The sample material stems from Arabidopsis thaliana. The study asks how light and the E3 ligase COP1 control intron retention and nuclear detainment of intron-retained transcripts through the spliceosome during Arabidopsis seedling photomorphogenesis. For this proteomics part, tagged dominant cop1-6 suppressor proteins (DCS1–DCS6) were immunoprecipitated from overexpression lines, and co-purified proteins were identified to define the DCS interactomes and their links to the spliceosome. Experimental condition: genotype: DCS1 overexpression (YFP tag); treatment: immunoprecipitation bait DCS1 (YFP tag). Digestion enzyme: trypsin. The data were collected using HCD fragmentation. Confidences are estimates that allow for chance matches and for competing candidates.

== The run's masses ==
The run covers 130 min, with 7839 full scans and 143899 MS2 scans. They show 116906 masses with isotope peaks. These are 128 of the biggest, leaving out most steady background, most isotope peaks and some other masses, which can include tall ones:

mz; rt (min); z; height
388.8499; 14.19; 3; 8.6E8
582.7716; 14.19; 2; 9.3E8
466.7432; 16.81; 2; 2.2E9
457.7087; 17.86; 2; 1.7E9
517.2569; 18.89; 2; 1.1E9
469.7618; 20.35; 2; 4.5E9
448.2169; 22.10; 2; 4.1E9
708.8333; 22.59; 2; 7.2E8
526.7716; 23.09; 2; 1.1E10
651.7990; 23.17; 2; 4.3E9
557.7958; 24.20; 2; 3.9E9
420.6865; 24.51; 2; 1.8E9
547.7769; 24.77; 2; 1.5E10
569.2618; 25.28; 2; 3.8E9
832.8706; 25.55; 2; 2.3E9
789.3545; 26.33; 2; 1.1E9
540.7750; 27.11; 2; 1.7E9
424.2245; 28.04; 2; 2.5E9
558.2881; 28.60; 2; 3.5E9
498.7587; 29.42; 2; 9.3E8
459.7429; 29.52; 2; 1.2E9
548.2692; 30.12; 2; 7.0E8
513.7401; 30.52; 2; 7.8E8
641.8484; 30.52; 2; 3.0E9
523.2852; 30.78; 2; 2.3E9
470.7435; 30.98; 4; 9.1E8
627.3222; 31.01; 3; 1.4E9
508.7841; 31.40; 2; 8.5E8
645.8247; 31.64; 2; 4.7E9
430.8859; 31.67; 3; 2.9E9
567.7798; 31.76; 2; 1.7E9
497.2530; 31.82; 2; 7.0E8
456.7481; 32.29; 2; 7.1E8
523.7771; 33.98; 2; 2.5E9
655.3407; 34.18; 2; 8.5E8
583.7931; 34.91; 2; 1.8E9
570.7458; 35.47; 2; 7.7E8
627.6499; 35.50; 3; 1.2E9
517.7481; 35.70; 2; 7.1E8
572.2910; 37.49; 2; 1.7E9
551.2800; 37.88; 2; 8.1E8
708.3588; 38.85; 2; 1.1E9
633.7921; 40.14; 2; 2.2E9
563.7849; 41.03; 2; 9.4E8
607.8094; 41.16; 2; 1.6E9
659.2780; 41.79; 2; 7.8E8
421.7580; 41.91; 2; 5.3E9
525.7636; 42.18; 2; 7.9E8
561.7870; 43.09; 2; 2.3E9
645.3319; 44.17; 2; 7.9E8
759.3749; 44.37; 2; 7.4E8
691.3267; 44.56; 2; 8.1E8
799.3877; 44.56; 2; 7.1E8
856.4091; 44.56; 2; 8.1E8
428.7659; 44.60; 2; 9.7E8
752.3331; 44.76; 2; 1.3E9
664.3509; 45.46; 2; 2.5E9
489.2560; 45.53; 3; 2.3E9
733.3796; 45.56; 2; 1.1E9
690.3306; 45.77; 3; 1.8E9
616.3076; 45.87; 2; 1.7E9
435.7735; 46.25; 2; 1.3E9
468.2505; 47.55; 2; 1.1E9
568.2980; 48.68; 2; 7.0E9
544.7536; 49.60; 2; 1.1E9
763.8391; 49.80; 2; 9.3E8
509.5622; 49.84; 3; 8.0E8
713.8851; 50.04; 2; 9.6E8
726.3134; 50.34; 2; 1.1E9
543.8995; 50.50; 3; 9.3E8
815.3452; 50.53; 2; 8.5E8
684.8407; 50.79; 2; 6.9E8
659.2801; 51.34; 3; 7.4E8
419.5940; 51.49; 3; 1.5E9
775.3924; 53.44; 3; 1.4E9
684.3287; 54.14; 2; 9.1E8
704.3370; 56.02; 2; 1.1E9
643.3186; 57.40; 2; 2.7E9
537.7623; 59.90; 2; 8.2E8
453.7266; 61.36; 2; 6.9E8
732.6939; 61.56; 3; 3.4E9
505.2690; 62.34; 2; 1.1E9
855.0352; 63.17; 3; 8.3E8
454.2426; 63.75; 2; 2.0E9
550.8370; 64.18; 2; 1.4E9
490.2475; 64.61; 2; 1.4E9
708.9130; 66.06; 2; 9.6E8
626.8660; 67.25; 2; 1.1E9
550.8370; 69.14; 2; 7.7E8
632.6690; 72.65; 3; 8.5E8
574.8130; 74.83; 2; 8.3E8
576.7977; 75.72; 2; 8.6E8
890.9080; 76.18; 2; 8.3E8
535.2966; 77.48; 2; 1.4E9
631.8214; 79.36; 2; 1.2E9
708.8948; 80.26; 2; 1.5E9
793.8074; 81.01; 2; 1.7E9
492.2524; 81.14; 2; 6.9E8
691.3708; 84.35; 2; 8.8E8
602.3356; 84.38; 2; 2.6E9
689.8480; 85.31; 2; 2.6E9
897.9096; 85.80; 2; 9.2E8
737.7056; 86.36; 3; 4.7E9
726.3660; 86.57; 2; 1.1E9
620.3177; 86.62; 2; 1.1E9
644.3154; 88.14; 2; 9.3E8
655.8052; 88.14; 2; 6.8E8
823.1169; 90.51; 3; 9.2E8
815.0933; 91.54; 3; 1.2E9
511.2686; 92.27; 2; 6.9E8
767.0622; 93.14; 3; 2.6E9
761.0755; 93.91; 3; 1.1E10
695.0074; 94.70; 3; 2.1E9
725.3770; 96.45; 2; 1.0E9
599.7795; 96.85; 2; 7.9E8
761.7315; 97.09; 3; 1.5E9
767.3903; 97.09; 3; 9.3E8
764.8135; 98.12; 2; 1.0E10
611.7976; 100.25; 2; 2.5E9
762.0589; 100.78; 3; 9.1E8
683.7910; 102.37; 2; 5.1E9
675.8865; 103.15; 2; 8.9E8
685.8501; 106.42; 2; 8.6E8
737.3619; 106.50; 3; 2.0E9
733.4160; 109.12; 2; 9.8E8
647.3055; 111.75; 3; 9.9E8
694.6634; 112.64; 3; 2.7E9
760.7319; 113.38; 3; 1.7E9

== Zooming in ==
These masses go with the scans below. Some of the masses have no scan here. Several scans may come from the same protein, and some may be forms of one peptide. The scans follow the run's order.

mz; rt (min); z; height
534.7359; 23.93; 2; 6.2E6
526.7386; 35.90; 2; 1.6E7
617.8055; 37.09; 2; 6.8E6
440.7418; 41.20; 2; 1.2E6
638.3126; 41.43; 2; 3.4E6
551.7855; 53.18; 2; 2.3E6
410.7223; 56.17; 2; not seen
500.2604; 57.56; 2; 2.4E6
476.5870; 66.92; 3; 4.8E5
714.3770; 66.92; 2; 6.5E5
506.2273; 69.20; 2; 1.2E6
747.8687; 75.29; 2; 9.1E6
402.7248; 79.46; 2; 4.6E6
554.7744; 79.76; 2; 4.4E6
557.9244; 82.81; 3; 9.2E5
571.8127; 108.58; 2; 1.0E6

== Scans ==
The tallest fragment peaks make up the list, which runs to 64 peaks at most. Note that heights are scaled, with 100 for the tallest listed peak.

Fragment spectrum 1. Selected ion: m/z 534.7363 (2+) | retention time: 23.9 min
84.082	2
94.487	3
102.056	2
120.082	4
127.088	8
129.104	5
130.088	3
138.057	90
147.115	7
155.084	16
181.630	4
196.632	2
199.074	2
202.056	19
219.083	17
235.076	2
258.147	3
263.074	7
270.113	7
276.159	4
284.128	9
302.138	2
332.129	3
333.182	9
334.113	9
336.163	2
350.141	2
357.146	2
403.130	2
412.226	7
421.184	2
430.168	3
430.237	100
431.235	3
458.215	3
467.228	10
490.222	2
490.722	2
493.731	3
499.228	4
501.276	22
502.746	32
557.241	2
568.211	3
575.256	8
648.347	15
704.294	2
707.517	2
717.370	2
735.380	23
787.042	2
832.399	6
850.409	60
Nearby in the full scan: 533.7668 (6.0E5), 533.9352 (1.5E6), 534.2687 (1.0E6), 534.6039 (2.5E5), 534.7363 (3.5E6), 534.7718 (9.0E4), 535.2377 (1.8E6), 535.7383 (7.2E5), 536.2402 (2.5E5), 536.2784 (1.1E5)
Leading candidate: AM(ox)DSFAPGEK (0.99)
Fragment matches: immonium K-NH3 at 84.082, immonium E at 102.056, immonium F at 120.082, y1-H2O at 129.104, y1-NH3 at 130.088, y1 at 147.115, b2-CH4SO at 155.084, b2 at 219.083, y2-H2O at 258.147, int M(ox)D at 263.074, b3-CH4SO at 270.113, y2 at 276.159, int PGE at 284.128, int DSF-H2O at 332.129, y3 at 333.182, b3 at 334.113, int DSF at 350.141, b4-CH4SO at 357.146, b4-H2O at 403.130, y4-H2O at 412.226, y4 at 430.237, y9-CH4SO(2+) at 467.228, y9-H2O(2+) at 490.222, y9-H2O(2+) isotope at 490.722, y9(2+) at 499.228, y5 at 501.276, precursor-CH4SO(2+) at 502.746, b5 at 568.211, b6-CH4SO at 575.256, y6 at 648.347, y7-H2O at 717.370, y7 at 735.380, y8-H2O at 832.399, y8 at 850.409

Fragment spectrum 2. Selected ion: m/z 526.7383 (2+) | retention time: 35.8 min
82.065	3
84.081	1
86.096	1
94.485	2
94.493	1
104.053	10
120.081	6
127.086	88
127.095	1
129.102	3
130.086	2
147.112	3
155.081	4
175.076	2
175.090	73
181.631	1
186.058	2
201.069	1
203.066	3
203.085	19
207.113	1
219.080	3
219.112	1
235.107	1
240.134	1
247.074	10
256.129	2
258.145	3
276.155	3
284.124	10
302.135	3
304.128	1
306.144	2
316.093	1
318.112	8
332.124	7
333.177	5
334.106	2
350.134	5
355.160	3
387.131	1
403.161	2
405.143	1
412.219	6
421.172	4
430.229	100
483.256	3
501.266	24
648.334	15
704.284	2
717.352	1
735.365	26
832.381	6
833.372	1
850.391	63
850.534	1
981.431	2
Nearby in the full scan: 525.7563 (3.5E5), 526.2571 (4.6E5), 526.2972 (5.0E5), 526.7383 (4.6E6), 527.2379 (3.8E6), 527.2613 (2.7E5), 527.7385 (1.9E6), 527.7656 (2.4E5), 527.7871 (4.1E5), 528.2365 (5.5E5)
Against scan 1, the neutral mass is about 16.00 Da lighter. Recurring here: that scan's y1, y2, y3, y4, y5, y6, y7 and y8. Shifted by that mass: that scan's b2 to 203.085, b3 to 318.112.
Leading candidate: AMDSFAPGEK (0.99)
Fragment matches: immonium K-NH3 at 84.081, immonium M at 104.053, immonium F at 120.081, int PG-CO at 127.086, y1-H2O at 129.102, y1-NH3 at 130.086, y1 at 147.112, int PG at 155.081, a2 at 175.090, int DS at 203.066, b2 at 203.085, int SF-CO at 207.113, int MD-CO at 219.080, int FA at 219.112, int SF at 235.107, int MD at 247.074, y2-H2O at 258.145, y2 at 276.155, int PGE at 284.124, int SFA at 306.144, int MDS-H2O at 316.093, b3 at 318.112, int DSF-H2O at 332.124, y3 at 333.177, int MDS at 334.106, int DSF at 350.134, int APGE at 355.160, b4-H2O at 387.131, b4 at 405.143, y4-H2O at 412.219, int DSFA at 421.172, y4 at 430.229, y5-H2O at 483.256, y5 at 501.266, y6 at 648.334, y7-H2O at 717.352, y7 at 735.365, y8-H2O at 832.381, y8-NH3 at 833.372, y8 at 850.391, y9 at 981.431

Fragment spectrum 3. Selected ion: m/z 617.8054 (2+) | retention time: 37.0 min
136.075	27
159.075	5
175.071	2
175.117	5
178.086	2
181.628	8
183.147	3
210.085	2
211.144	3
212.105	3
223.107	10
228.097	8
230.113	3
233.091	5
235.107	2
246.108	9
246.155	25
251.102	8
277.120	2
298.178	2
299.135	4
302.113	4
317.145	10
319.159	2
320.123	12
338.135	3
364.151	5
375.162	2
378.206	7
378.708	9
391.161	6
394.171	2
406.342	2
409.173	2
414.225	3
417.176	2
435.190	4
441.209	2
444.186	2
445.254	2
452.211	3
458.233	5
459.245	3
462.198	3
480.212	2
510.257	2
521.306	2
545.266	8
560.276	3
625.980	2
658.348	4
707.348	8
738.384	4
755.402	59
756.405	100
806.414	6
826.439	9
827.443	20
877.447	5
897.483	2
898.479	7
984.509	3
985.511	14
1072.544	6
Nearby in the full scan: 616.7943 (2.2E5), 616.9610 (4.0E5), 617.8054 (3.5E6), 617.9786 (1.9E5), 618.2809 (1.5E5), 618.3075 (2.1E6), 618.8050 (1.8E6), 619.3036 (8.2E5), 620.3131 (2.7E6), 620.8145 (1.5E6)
Leading candidate: YSSAAPLSPDAR (0.99)
Fragment matches: immonium Y at 136.075, int SA at 159.075, int SS at 175.071, y1 at 175.117, int PL-CO at 183.147, int PL at 211.144, int SAA-H2O at 212.105, a2 at 223.107, int SSA-H2O at 228.097, int SAA at 230.113, b2-H2O at 233.091, int SSA at 246.108, y2 at 246.155, b2 at 251.102, int PLS at 298.178, int SSAA at 317.145, b3-H2O at 320.123, b3 at 338.135, y7(2+) at 378.206, b4-H2O at 391.161, b4 at 409.173, y4-NH3 at 441.209, a5 at 452.211, y4 at 458.233, b5-H2O at 462.198, b5 at 480.212, int PLSPD at 510.257, y5 at 545.266, y6 at 658.348, y7-NH3 at 738.384, y7 at 755.402, y8 at 826.439, y9 at 897.483, y10 at 984.509

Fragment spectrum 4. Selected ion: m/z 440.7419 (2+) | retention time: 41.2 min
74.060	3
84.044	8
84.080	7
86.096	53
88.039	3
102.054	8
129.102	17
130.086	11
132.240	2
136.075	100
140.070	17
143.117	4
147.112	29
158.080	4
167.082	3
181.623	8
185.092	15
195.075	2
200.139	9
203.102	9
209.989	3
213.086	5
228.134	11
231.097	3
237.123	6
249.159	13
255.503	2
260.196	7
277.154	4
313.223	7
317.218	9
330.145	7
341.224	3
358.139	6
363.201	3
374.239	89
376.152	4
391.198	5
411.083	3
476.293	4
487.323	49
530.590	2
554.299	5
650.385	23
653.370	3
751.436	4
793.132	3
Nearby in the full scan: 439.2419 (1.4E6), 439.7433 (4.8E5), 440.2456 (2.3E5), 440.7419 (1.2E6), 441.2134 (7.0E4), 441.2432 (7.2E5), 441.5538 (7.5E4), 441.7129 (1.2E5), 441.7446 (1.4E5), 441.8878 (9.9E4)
Leading candidate: ETYLGGIK (0.99)
Fragment matches: immonium T at 74.060, immonium E-H2O at 84.044, immonium K-NH3 at 84.080, immonium L/I at 86.096, a1 at 102.054, y1-H2O at 129.102, y1-NH3 at 130.086, immonium Y at 136.075, y1 at 147.112, a2 at 203.102, b2-H2O at 213.086, int LGG at 228.134, b2 at 231.097, int YL-CO at 249.159, y2 at 260.196, int YL at 277.154, y3 at 317.218, y4 at 374.239, b3-H2O at 376.152, int YLGG at 391.198, y5 at 487.323, y6 at 650.385, y7 at 751.436

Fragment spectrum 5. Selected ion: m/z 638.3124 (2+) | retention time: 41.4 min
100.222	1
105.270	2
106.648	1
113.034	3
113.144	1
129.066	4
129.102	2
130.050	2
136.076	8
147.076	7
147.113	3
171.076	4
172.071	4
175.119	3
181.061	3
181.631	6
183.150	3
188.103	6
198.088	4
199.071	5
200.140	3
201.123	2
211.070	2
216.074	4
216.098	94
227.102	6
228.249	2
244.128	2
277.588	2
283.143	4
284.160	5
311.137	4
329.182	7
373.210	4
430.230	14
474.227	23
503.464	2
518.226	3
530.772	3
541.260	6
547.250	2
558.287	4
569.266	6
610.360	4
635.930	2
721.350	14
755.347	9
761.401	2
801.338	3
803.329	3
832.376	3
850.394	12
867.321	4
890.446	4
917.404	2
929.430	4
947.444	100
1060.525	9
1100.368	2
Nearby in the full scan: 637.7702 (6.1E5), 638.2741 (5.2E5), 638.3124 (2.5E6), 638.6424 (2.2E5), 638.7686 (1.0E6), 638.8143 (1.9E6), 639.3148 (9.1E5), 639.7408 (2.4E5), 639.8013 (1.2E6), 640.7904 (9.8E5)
Leading candidate: TNLPEYQGPEK (0.99)
Fragment matches: y1-H2O at 129.102, immonium Y at 136.076, y1 at 147.113, a2 at 188.103, b2-H2O at 198.088, b2-NH3 at 199.071, b2 at 216.098, int PE at 227.102, b3 at 329.182, y3 at 373.210, y4 at 430.230, y8(2+) at 474.227, int PEYQ at 518.226, y9(2+) at 530.772, y5-NH3 at 541.260, y5 at 558.287, y6 at 721.350, y7-H2O at 832.376, y7 at 850.394, y8-H2O at 929.430, y8 at 947.444, y9 at 1060.525

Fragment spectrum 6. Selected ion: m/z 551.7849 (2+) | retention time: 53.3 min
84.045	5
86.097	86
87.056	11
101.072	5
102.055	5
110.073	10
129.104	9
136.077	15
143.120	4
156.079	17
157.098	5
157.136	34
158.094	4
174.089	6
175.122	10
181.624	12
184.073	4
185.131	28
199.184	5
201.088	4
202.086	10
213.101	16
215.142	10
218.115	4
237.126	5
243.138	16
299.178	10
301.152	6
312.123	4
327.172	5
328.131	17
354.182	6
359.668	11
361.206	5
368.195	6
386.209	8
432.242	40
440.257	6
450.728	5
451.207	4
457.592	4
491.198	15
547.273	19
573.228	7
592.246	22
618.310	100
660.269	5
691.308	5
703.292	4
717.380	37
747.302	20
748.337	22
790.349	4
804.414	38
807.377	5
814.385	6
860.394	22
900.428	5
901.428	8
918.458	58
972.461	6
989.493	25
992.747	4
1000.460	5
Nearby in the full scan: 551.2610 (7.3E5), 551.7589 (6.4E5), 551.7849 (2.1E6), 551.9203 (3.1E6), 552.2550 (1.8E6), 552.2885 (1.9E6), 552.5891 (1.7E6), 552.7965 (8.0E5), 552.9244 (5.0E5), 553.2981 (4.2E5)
Leading candidate: LANSVADAWR (0.99)
Fragment matches: immonium L/I at 86.097, immonium N at 87.056, a2 at 157.136, y1-NH3 at 158.094, int NS-CO at 174.089, y1 at 175.122, int NS-H2O at 184.073, b2 at 185.131, int NS at 202.086, b3 at 299.178, y2 at 361.206, b4-H2O at 368.195, b4 at 386.209, y3 at 432.242, y8-H2O(2+) at 450.728, y4 at 547.273, y5 at 618.310, y6 at 717.380, y7 at 804.414, y8-NH3 at 901.428, y8 at 918.458, y9-NH3 at 972.461, y9 at 989.493

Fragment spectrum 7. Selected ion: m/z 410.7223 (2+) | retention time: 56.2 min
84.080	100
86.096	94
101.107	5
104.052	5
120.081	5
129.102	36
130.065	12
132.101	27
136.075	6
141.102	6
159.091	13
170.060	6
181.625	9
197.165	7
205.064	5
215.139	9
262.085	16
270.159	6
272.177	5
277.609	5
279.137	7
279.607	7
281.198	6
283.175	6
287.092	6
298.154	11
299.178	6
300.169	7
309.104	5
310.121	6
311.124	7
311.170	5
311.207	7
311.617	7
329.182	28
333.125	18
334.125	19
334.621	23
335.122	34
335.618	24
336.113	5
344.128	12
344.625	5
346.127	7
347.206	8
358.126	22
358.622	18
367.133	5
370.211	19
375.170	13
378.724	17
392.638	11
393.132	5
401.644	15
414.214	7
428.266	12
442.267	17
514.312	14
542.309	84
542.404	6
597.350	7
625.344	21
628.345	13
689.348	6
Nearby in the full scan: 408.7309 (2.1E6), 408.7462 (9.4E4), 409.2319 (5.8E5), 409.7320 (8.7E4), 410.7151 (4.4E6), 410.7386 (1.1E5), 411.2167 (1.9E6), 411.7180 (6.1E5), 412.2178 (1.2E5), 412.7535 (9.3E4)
Leading candidate: KWLGGM(ox)L (0.85) or something unlisted (0.15)
Fragment matches: immonium K-NH3 at 84.080, immonium L/I at 86.096, a1 at 101.107, immonium M at 104.052, y1 at 132.101, immonium W at 159.091, y2-CH4SO at 215.139, int GGM(ox) at 262.085, y2 at 279.137, b2-NH3 at 298.154, y4-CH4SO at 329.182, y4-H2O at 375.170, precursor-CH4SO(2+) at 378.724, int WLGG at 414.214, b3 at 428.266, y5-CH4SO at 442.267, a5 at 514.312, b5 at 542.309, b6-CH4SO at 625.344, y6-CH4SO at 628.345, b6 at 689.348

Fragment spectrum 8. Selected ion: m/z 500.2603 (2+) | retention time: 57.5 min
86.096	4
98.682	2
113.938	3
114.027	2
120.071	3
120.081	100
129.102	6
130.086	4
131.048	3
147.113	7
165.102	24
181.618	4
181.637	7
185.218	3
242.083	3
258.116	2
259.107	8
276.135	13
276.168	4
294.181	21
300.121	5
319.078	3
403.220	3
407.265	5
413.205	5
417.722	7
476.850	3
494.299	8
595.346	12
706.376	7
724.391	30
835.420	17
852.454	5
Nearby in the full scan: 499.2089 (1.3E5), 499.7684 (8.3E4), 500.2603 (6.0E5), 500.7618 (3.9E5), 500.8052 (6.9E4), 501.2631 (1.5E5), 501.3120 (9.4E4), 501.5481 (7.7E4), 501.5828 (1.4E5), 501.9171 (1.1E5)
Leading candidate: FQETSIFK (0.99)
Fragment matches: immonium L/I at 86.096, immonium F at 120.081, y1-H2O at 129.102, y1-NH3 at 130.086, y1 at 147.113, b2-NH3 at 259.107, b2 at 276.135, y2 at 294.181, y3 at 407.265, y7-H2O(2+) at 417.722, y4 at 494.299, y5 at 595.346, y6-H2O at 706.376, y6 at 724.391, y7-NH3 at 835.420, y7 at 852.454

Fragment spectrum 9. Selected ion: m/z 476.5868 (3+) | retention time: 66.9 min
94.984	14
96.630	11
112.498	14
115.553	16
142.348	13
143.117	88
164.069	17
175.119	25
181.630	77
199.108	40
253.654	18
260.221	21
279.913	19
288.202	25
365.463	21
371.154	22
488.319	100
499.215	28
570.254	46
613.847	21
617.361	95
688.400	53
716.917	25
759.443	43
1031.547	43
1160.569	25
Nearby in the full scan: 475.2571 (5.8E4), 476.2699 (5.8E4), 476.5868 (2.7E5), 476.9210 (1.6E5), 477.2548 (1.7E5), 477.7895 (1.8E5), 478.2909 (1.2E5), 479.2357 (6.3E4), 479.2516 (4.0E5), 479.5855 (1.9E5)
Leading candidate: AVPEGSQAAESLLR (0.99)
Fragment matches: a2 at 143.117, y1 at 175.119, y2 at 288.202, int PEGS at 371.154, y4 at 488.319, int PEGSQ at 499.215, int PEGSQA at 570.254, y5 at 617.361, y6 at 688.400, y7 at 759.443, y10 at 1031.547, y11 at 1160.569

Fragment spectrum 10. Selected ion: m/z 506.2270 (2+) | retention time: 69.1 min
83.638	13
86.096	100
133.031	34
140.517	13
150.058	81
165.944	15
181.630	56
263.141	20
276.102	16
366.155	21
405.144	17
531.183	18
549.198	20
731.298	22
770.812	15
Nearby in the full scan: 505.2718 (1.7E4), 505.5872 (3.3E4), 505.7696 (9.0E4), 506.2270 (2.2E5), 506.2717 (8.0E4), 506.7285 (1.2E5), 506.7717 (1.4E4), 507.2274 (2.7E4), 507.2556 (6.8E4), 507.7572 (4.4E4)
Leading candidate: M(ox)QEGSLSLM (0.99)
Fragment matches: immonium L/I at 86.096, y1 at 150.058, y2 at 263.141, b2 at 276.102, b3 at 405.144, b5-H2O at 531.183, b5 at 549.198, b7-H2O at 731.298

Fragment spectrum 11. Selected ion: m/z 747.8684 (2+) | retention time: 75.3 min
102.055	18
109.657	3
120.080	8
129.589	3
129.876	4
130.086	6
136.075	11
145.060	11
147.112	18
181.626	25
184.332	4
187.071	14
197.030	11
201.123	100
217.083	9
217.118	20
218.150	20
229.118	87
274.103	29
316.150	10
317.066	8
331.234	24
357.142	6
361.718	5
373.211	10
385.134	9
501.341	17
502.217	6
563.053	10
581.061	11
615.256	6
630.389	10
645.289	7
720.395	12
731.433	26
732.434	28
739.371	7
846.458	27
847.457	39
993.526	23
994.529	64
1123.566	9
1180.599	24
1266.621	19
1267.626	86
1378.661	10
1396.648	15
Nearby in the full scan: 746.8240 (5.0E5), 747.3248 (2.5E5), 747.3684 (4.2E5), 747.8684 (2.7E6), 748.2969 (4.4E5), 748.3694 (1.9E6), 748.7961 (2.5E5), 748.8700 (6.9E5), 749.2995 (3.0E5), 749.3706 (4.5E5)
Leading candidate: IDSADDFTLQLEK (0.98)
Fragment matches: immonium E at 102.055, immonium F at 120.080, y1-NH3 at 130.086, y1 at 147.112, a2 at 201.123, b2 at 229.118, int DSA at 274.103, b3 at 316.150, b5 at 502.217, y5 at 630.389, y6 at 731.433, y8 at 993.526, y11 at 1266.621

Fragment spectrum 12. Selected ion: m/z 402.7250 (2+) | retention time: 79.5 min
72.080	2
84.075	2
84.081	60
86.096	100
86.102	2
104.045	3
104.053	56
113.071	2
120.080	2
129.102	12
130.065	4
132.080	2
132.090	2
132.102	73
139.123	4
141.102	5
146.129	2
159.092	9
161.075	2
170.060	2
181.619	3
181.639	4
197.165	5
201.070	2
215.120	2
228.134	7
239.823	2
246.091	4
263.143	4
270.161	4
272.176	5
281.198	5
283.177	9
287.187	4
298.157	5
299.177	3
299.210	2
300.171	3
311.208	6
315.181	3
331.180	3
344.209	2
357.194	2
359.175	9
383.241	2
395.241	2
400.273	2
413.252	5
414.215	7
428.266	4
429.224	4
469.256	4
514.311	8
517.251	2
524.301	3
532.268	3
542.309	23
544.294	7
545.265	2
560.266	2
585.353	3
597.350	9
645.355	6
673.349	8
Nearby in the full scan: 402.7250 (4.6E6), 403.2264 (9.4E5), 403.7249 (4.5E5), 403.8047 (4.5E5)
Against scan 7, the neutral mass is about 15.99 Da lighter. Recurring here: that scan's b3, b5 and y1. Shifted by that mass: scan 7's b6 to 673.349, y2 to 263.143.
Leading candidate: KWLGGML (0.80) or something unlisted (0.20)
Fragment matches: immonium K-NH3 at 84.081, immonium L/I at 86.096, immonium M at 104.053, y1 at 132.102, immonium W at 159.092, int LGG at 228.134, int GGM at 246.091, y2 at 263.143, int WL-CO at 272.176, a2 at 287.187, b2-NH3 at 298.157, int WL at 300.171, b2 at 315.181, int WLG at 357.194, y4-H2O at 359.175, a3 at 400.273, int WLGG at 414.215, b3 at 428.266, a5 at 514.311, b5-H2O at 524.301, b5 at 542.309, a6 at 645.355, b6 at 673.349

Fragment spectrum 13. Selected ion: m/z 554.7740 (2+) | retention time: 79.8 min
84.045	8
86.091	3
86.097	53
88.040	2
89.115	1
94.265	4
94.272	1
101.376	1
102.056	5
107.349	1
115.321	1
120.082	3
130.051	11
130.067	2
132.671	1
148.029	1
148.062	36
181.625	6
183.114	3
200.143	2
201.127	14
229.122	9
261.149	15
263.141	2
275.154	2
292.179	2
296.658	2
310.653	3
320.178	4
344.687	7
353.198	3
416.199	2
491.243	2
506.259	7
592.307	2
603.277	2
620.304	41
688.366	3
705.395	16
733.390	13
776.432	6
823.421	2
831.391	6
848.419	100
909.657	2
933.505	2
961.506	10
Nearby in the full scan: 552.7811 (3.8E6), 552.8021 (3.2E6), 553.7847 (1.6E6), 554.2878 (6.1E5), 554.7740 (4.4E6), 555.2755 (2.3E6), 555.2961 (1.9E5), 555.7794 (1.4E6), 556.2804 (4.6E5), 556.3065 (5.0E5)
Leading candidate: RYWNIDLE (0.99)
Fragment matches: immonium E-H2O at 84.045, immonium L/I at 86.097, immonium D at 88.040, immonium E at 102.056, y1-H2O at 130.051, y1 at 148.062, int ID-CO at 201.127, int ID at 229.122, y2 at 261.149, a2 at 292.179, b4(2+) at 310.653, b2 at 320.178, b6-NH3(2+) at 416.199, b3 at 506.259, a4 at 592.307, b4-NH3 at 603.277, b4 at 620.304, a5 at 705.395, b5 at 733.390, b6-NH3 at 831.391, b6 at 848.419, a7 at 933.505, b7 at 961.506

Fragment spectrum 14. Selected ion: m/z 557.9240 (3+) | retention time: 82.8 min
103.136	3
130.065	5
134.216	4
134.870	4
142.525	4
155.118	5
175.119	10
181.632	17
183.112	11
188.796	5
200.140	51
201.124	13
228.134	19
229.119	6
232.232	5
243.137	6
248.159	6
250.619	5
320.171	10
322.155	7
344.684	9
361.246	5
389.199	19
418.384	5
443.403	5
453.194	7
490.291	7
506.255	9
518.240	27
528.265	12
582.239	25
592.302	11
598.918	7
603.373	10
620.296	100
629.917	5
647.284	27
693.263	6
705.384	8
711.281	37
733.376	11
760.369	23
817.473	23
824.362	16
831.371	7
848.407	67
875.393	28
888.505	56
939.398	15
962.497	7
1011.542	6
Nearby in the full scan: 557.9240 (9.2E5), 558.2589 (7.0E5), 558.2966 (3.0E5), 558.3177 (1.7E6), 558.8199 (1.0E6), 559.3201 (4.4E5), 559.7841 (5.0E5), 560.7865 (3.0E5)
Compared with scan 13, this peptide measures about 563.22 Da heavier. Recurring here: that scan's b2, b3, b4, b5 and b6. Moved by the same mass: scan 13's y1 to 711.281 (y5 here), y2 to 824.362 (y6 here).
Leading candidate: RYWNIDLEEMM(ox)R (0.90) or RYWNIDLEEM(ox)MR (0.10)
The site of the modification is ambiguous.
Fragment matches for the leading candidate: y1 at 175.119, int NI-CO at 200.140, int ID-CO at 201.124, int NI at 228.134, int ID at 229.119, int LE at 243.137, b2 at 320.171, y2 at 322.155, y3-CH4SO at 389.199, y3 at 453.194, b3 at 506.255, y4-CH4SO at 518.240, y4 at 582.239, a4 at 592.302, b4 at 620.296, y5-CH4SO at 647.284, y5-H2O at 693.263, a5 at 705.384, y5 at 711.281, b5 at 733.376, y6-CH4SO at 760.369, y6 at 824.362, b6-NH3 at 831.371, b6 at 848.407, y7-CH4SO at 875.393, y7 at 939.398

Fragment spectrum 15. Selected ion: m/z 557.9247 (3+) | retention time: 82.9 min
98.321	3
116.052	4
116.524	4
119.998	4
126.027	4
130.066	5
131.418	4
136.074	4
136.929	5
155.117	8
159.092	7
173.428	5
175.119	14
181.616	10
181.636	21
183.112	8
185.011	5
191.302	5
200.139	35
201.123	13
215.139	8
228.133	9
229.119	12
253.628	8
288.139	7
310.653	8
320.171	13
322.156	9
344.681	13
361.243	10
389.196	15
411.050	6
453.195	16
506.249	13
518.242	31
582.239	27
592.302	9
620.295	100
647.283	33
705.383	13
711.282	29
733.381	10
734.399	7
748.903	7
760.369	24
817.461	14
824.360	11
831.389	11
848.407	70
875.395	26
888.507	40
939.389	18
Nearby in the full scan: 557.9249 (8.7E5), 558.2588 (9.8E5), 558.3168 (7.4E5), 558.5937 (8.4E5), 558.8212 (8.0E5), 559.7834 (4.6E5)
Same precursor as scan 14 and at about the same time. Shared peaks include that scan's b6, y1, y2, y3, y4, y5, y6 and y7.
Leading candidate: RYWNIDLEEMM(ox)R (0.85) or RYWNIDLEEM(ox)MR (0.10)
The site of the modification is ambiguous.
Fragment matches for the leading candidate: immonium Y at 136.074, immonium W at 159.092, y1 at 175.119, int NI-CO at 200.139, int ID-CO at 201.123, int NI at 228.133, int ID at 229.119, b3(2+) at 253.628, b4(2+) at 310.653, b2 at 320.171, y2 at 322.156, y3-CH4SO at 389.196, y3 at 453.195, b3 at 506.249, y4-CH4SO at 518.242, y4 at 582.239, a4 at 592.302, b4 at 620.295, y5-CH4SO at 647.283, a5 at 705.383, y5 at 711.282, b5 at 733.381, y6-CH4SO at 760.369, y6 at 824.360, b6-NH3 at 831.389, b6 at 848.407, y7-CH4SO at 875.395, y7 at 939.389

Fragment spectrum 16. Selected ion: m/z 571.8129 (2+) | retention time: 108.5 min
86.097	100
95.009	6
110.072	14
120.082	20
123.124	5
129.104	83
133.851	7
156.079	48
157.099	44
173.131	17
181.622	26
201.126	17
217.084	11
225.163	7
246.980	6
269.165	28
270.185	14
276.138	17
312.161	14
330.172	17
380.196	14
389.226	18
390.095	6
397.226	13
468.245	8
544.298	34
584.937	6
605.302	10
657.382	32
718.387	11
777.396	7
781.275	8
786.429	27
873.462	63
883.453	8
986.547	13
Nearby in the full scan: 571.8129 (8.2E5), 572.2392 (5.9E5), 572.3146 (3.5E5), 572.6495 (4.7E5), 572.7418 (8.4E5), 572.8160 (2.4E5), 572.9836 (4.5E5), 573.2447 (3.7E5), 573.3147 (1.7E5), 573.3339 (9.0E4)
Leading candidate: GVLSELFQLH (0.99)
Fragment matches: immonium L/I at 86.097, immonium H at 110.072, immonium F at 120.082, a2 at 129.104, y1 at 156.079, b2 at 157.099, int LS-CO at 173.131, int LS at 201.126, int SE at 217.084, y2 at 269.165, b3 at 270.185, int FQ at 276.138, int LSE-H2O at 312.161, int LSE at 330.172, y3-NH3 at 380.196, int LFQ at 389.226, y3 at 397.226, y4 at 544.298, y5 at 657.382, y6 at 786.429, y7 at 873.462, y8 at 986.547

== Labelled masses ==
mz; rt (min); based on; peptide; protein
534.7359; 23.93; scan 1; AM(ox)DSFAPGEK; accD
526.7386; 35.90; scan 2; AMDSFAPGEK; accD
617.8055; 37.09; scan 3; YSSAAPLSPDAR; PPD5
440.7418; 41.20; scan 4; ETYLGGIK; rps2
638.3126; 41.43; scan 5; TNLPEYQGPEK; SNX1
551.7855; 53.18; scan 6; LANSVADAWR; SNX1
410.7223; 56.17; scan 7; KWLGGM(ox)L; rps2
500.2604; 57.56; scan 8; FQETSIFK; SNX1
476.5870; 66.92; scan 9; AVPEGSQAAESLLR; accD
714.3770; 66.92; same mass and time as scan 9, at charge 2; AVPEGSQAAESLLR; accD
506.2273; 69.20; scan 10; M(ox)QEGSLSLM; accD
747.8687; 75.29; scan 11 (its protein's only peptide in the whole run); IDSADDFTLQLEK; Protein kinase domain-containing protein (A0A178VV14) (rests on one peptide)
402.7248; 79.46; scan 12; KWLGGML (uncertain); rps2, if the peptide is right
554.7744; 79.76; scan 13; RYWNIDLE; rps2
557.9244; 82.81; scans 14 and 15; RYWNIDLEEMM(ox)R (site uncertain); rps2
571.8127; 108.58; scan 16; GVLSELFQLH; accD

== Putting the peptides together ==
- Scans 1, 2, 9, 10 and 16: 4 peptides of Acetyl-coenzyme A carboxylase carboxyl transferase subunit beta, chloroplastic (accD, P56765). These scans cover residues 24-33, 369-377, 443-456 and 471-480 of its 488 residues.
- Scans 4, 7, 13, 14 and 15: 4 peptides of Small ribosomal subunit protein uS2c (rps2, P56797). These scans cover residues 4-15, 99-105 and 149-156 of its 236 residues. Scan 12 may belong here too.
- Scans 5, 6 and 8: 3 peptides of Sorting nexin 1 (SNX1, Q9FG38). These scans cover residues 52-62, 148-155 and 381-390 of its 402 residues.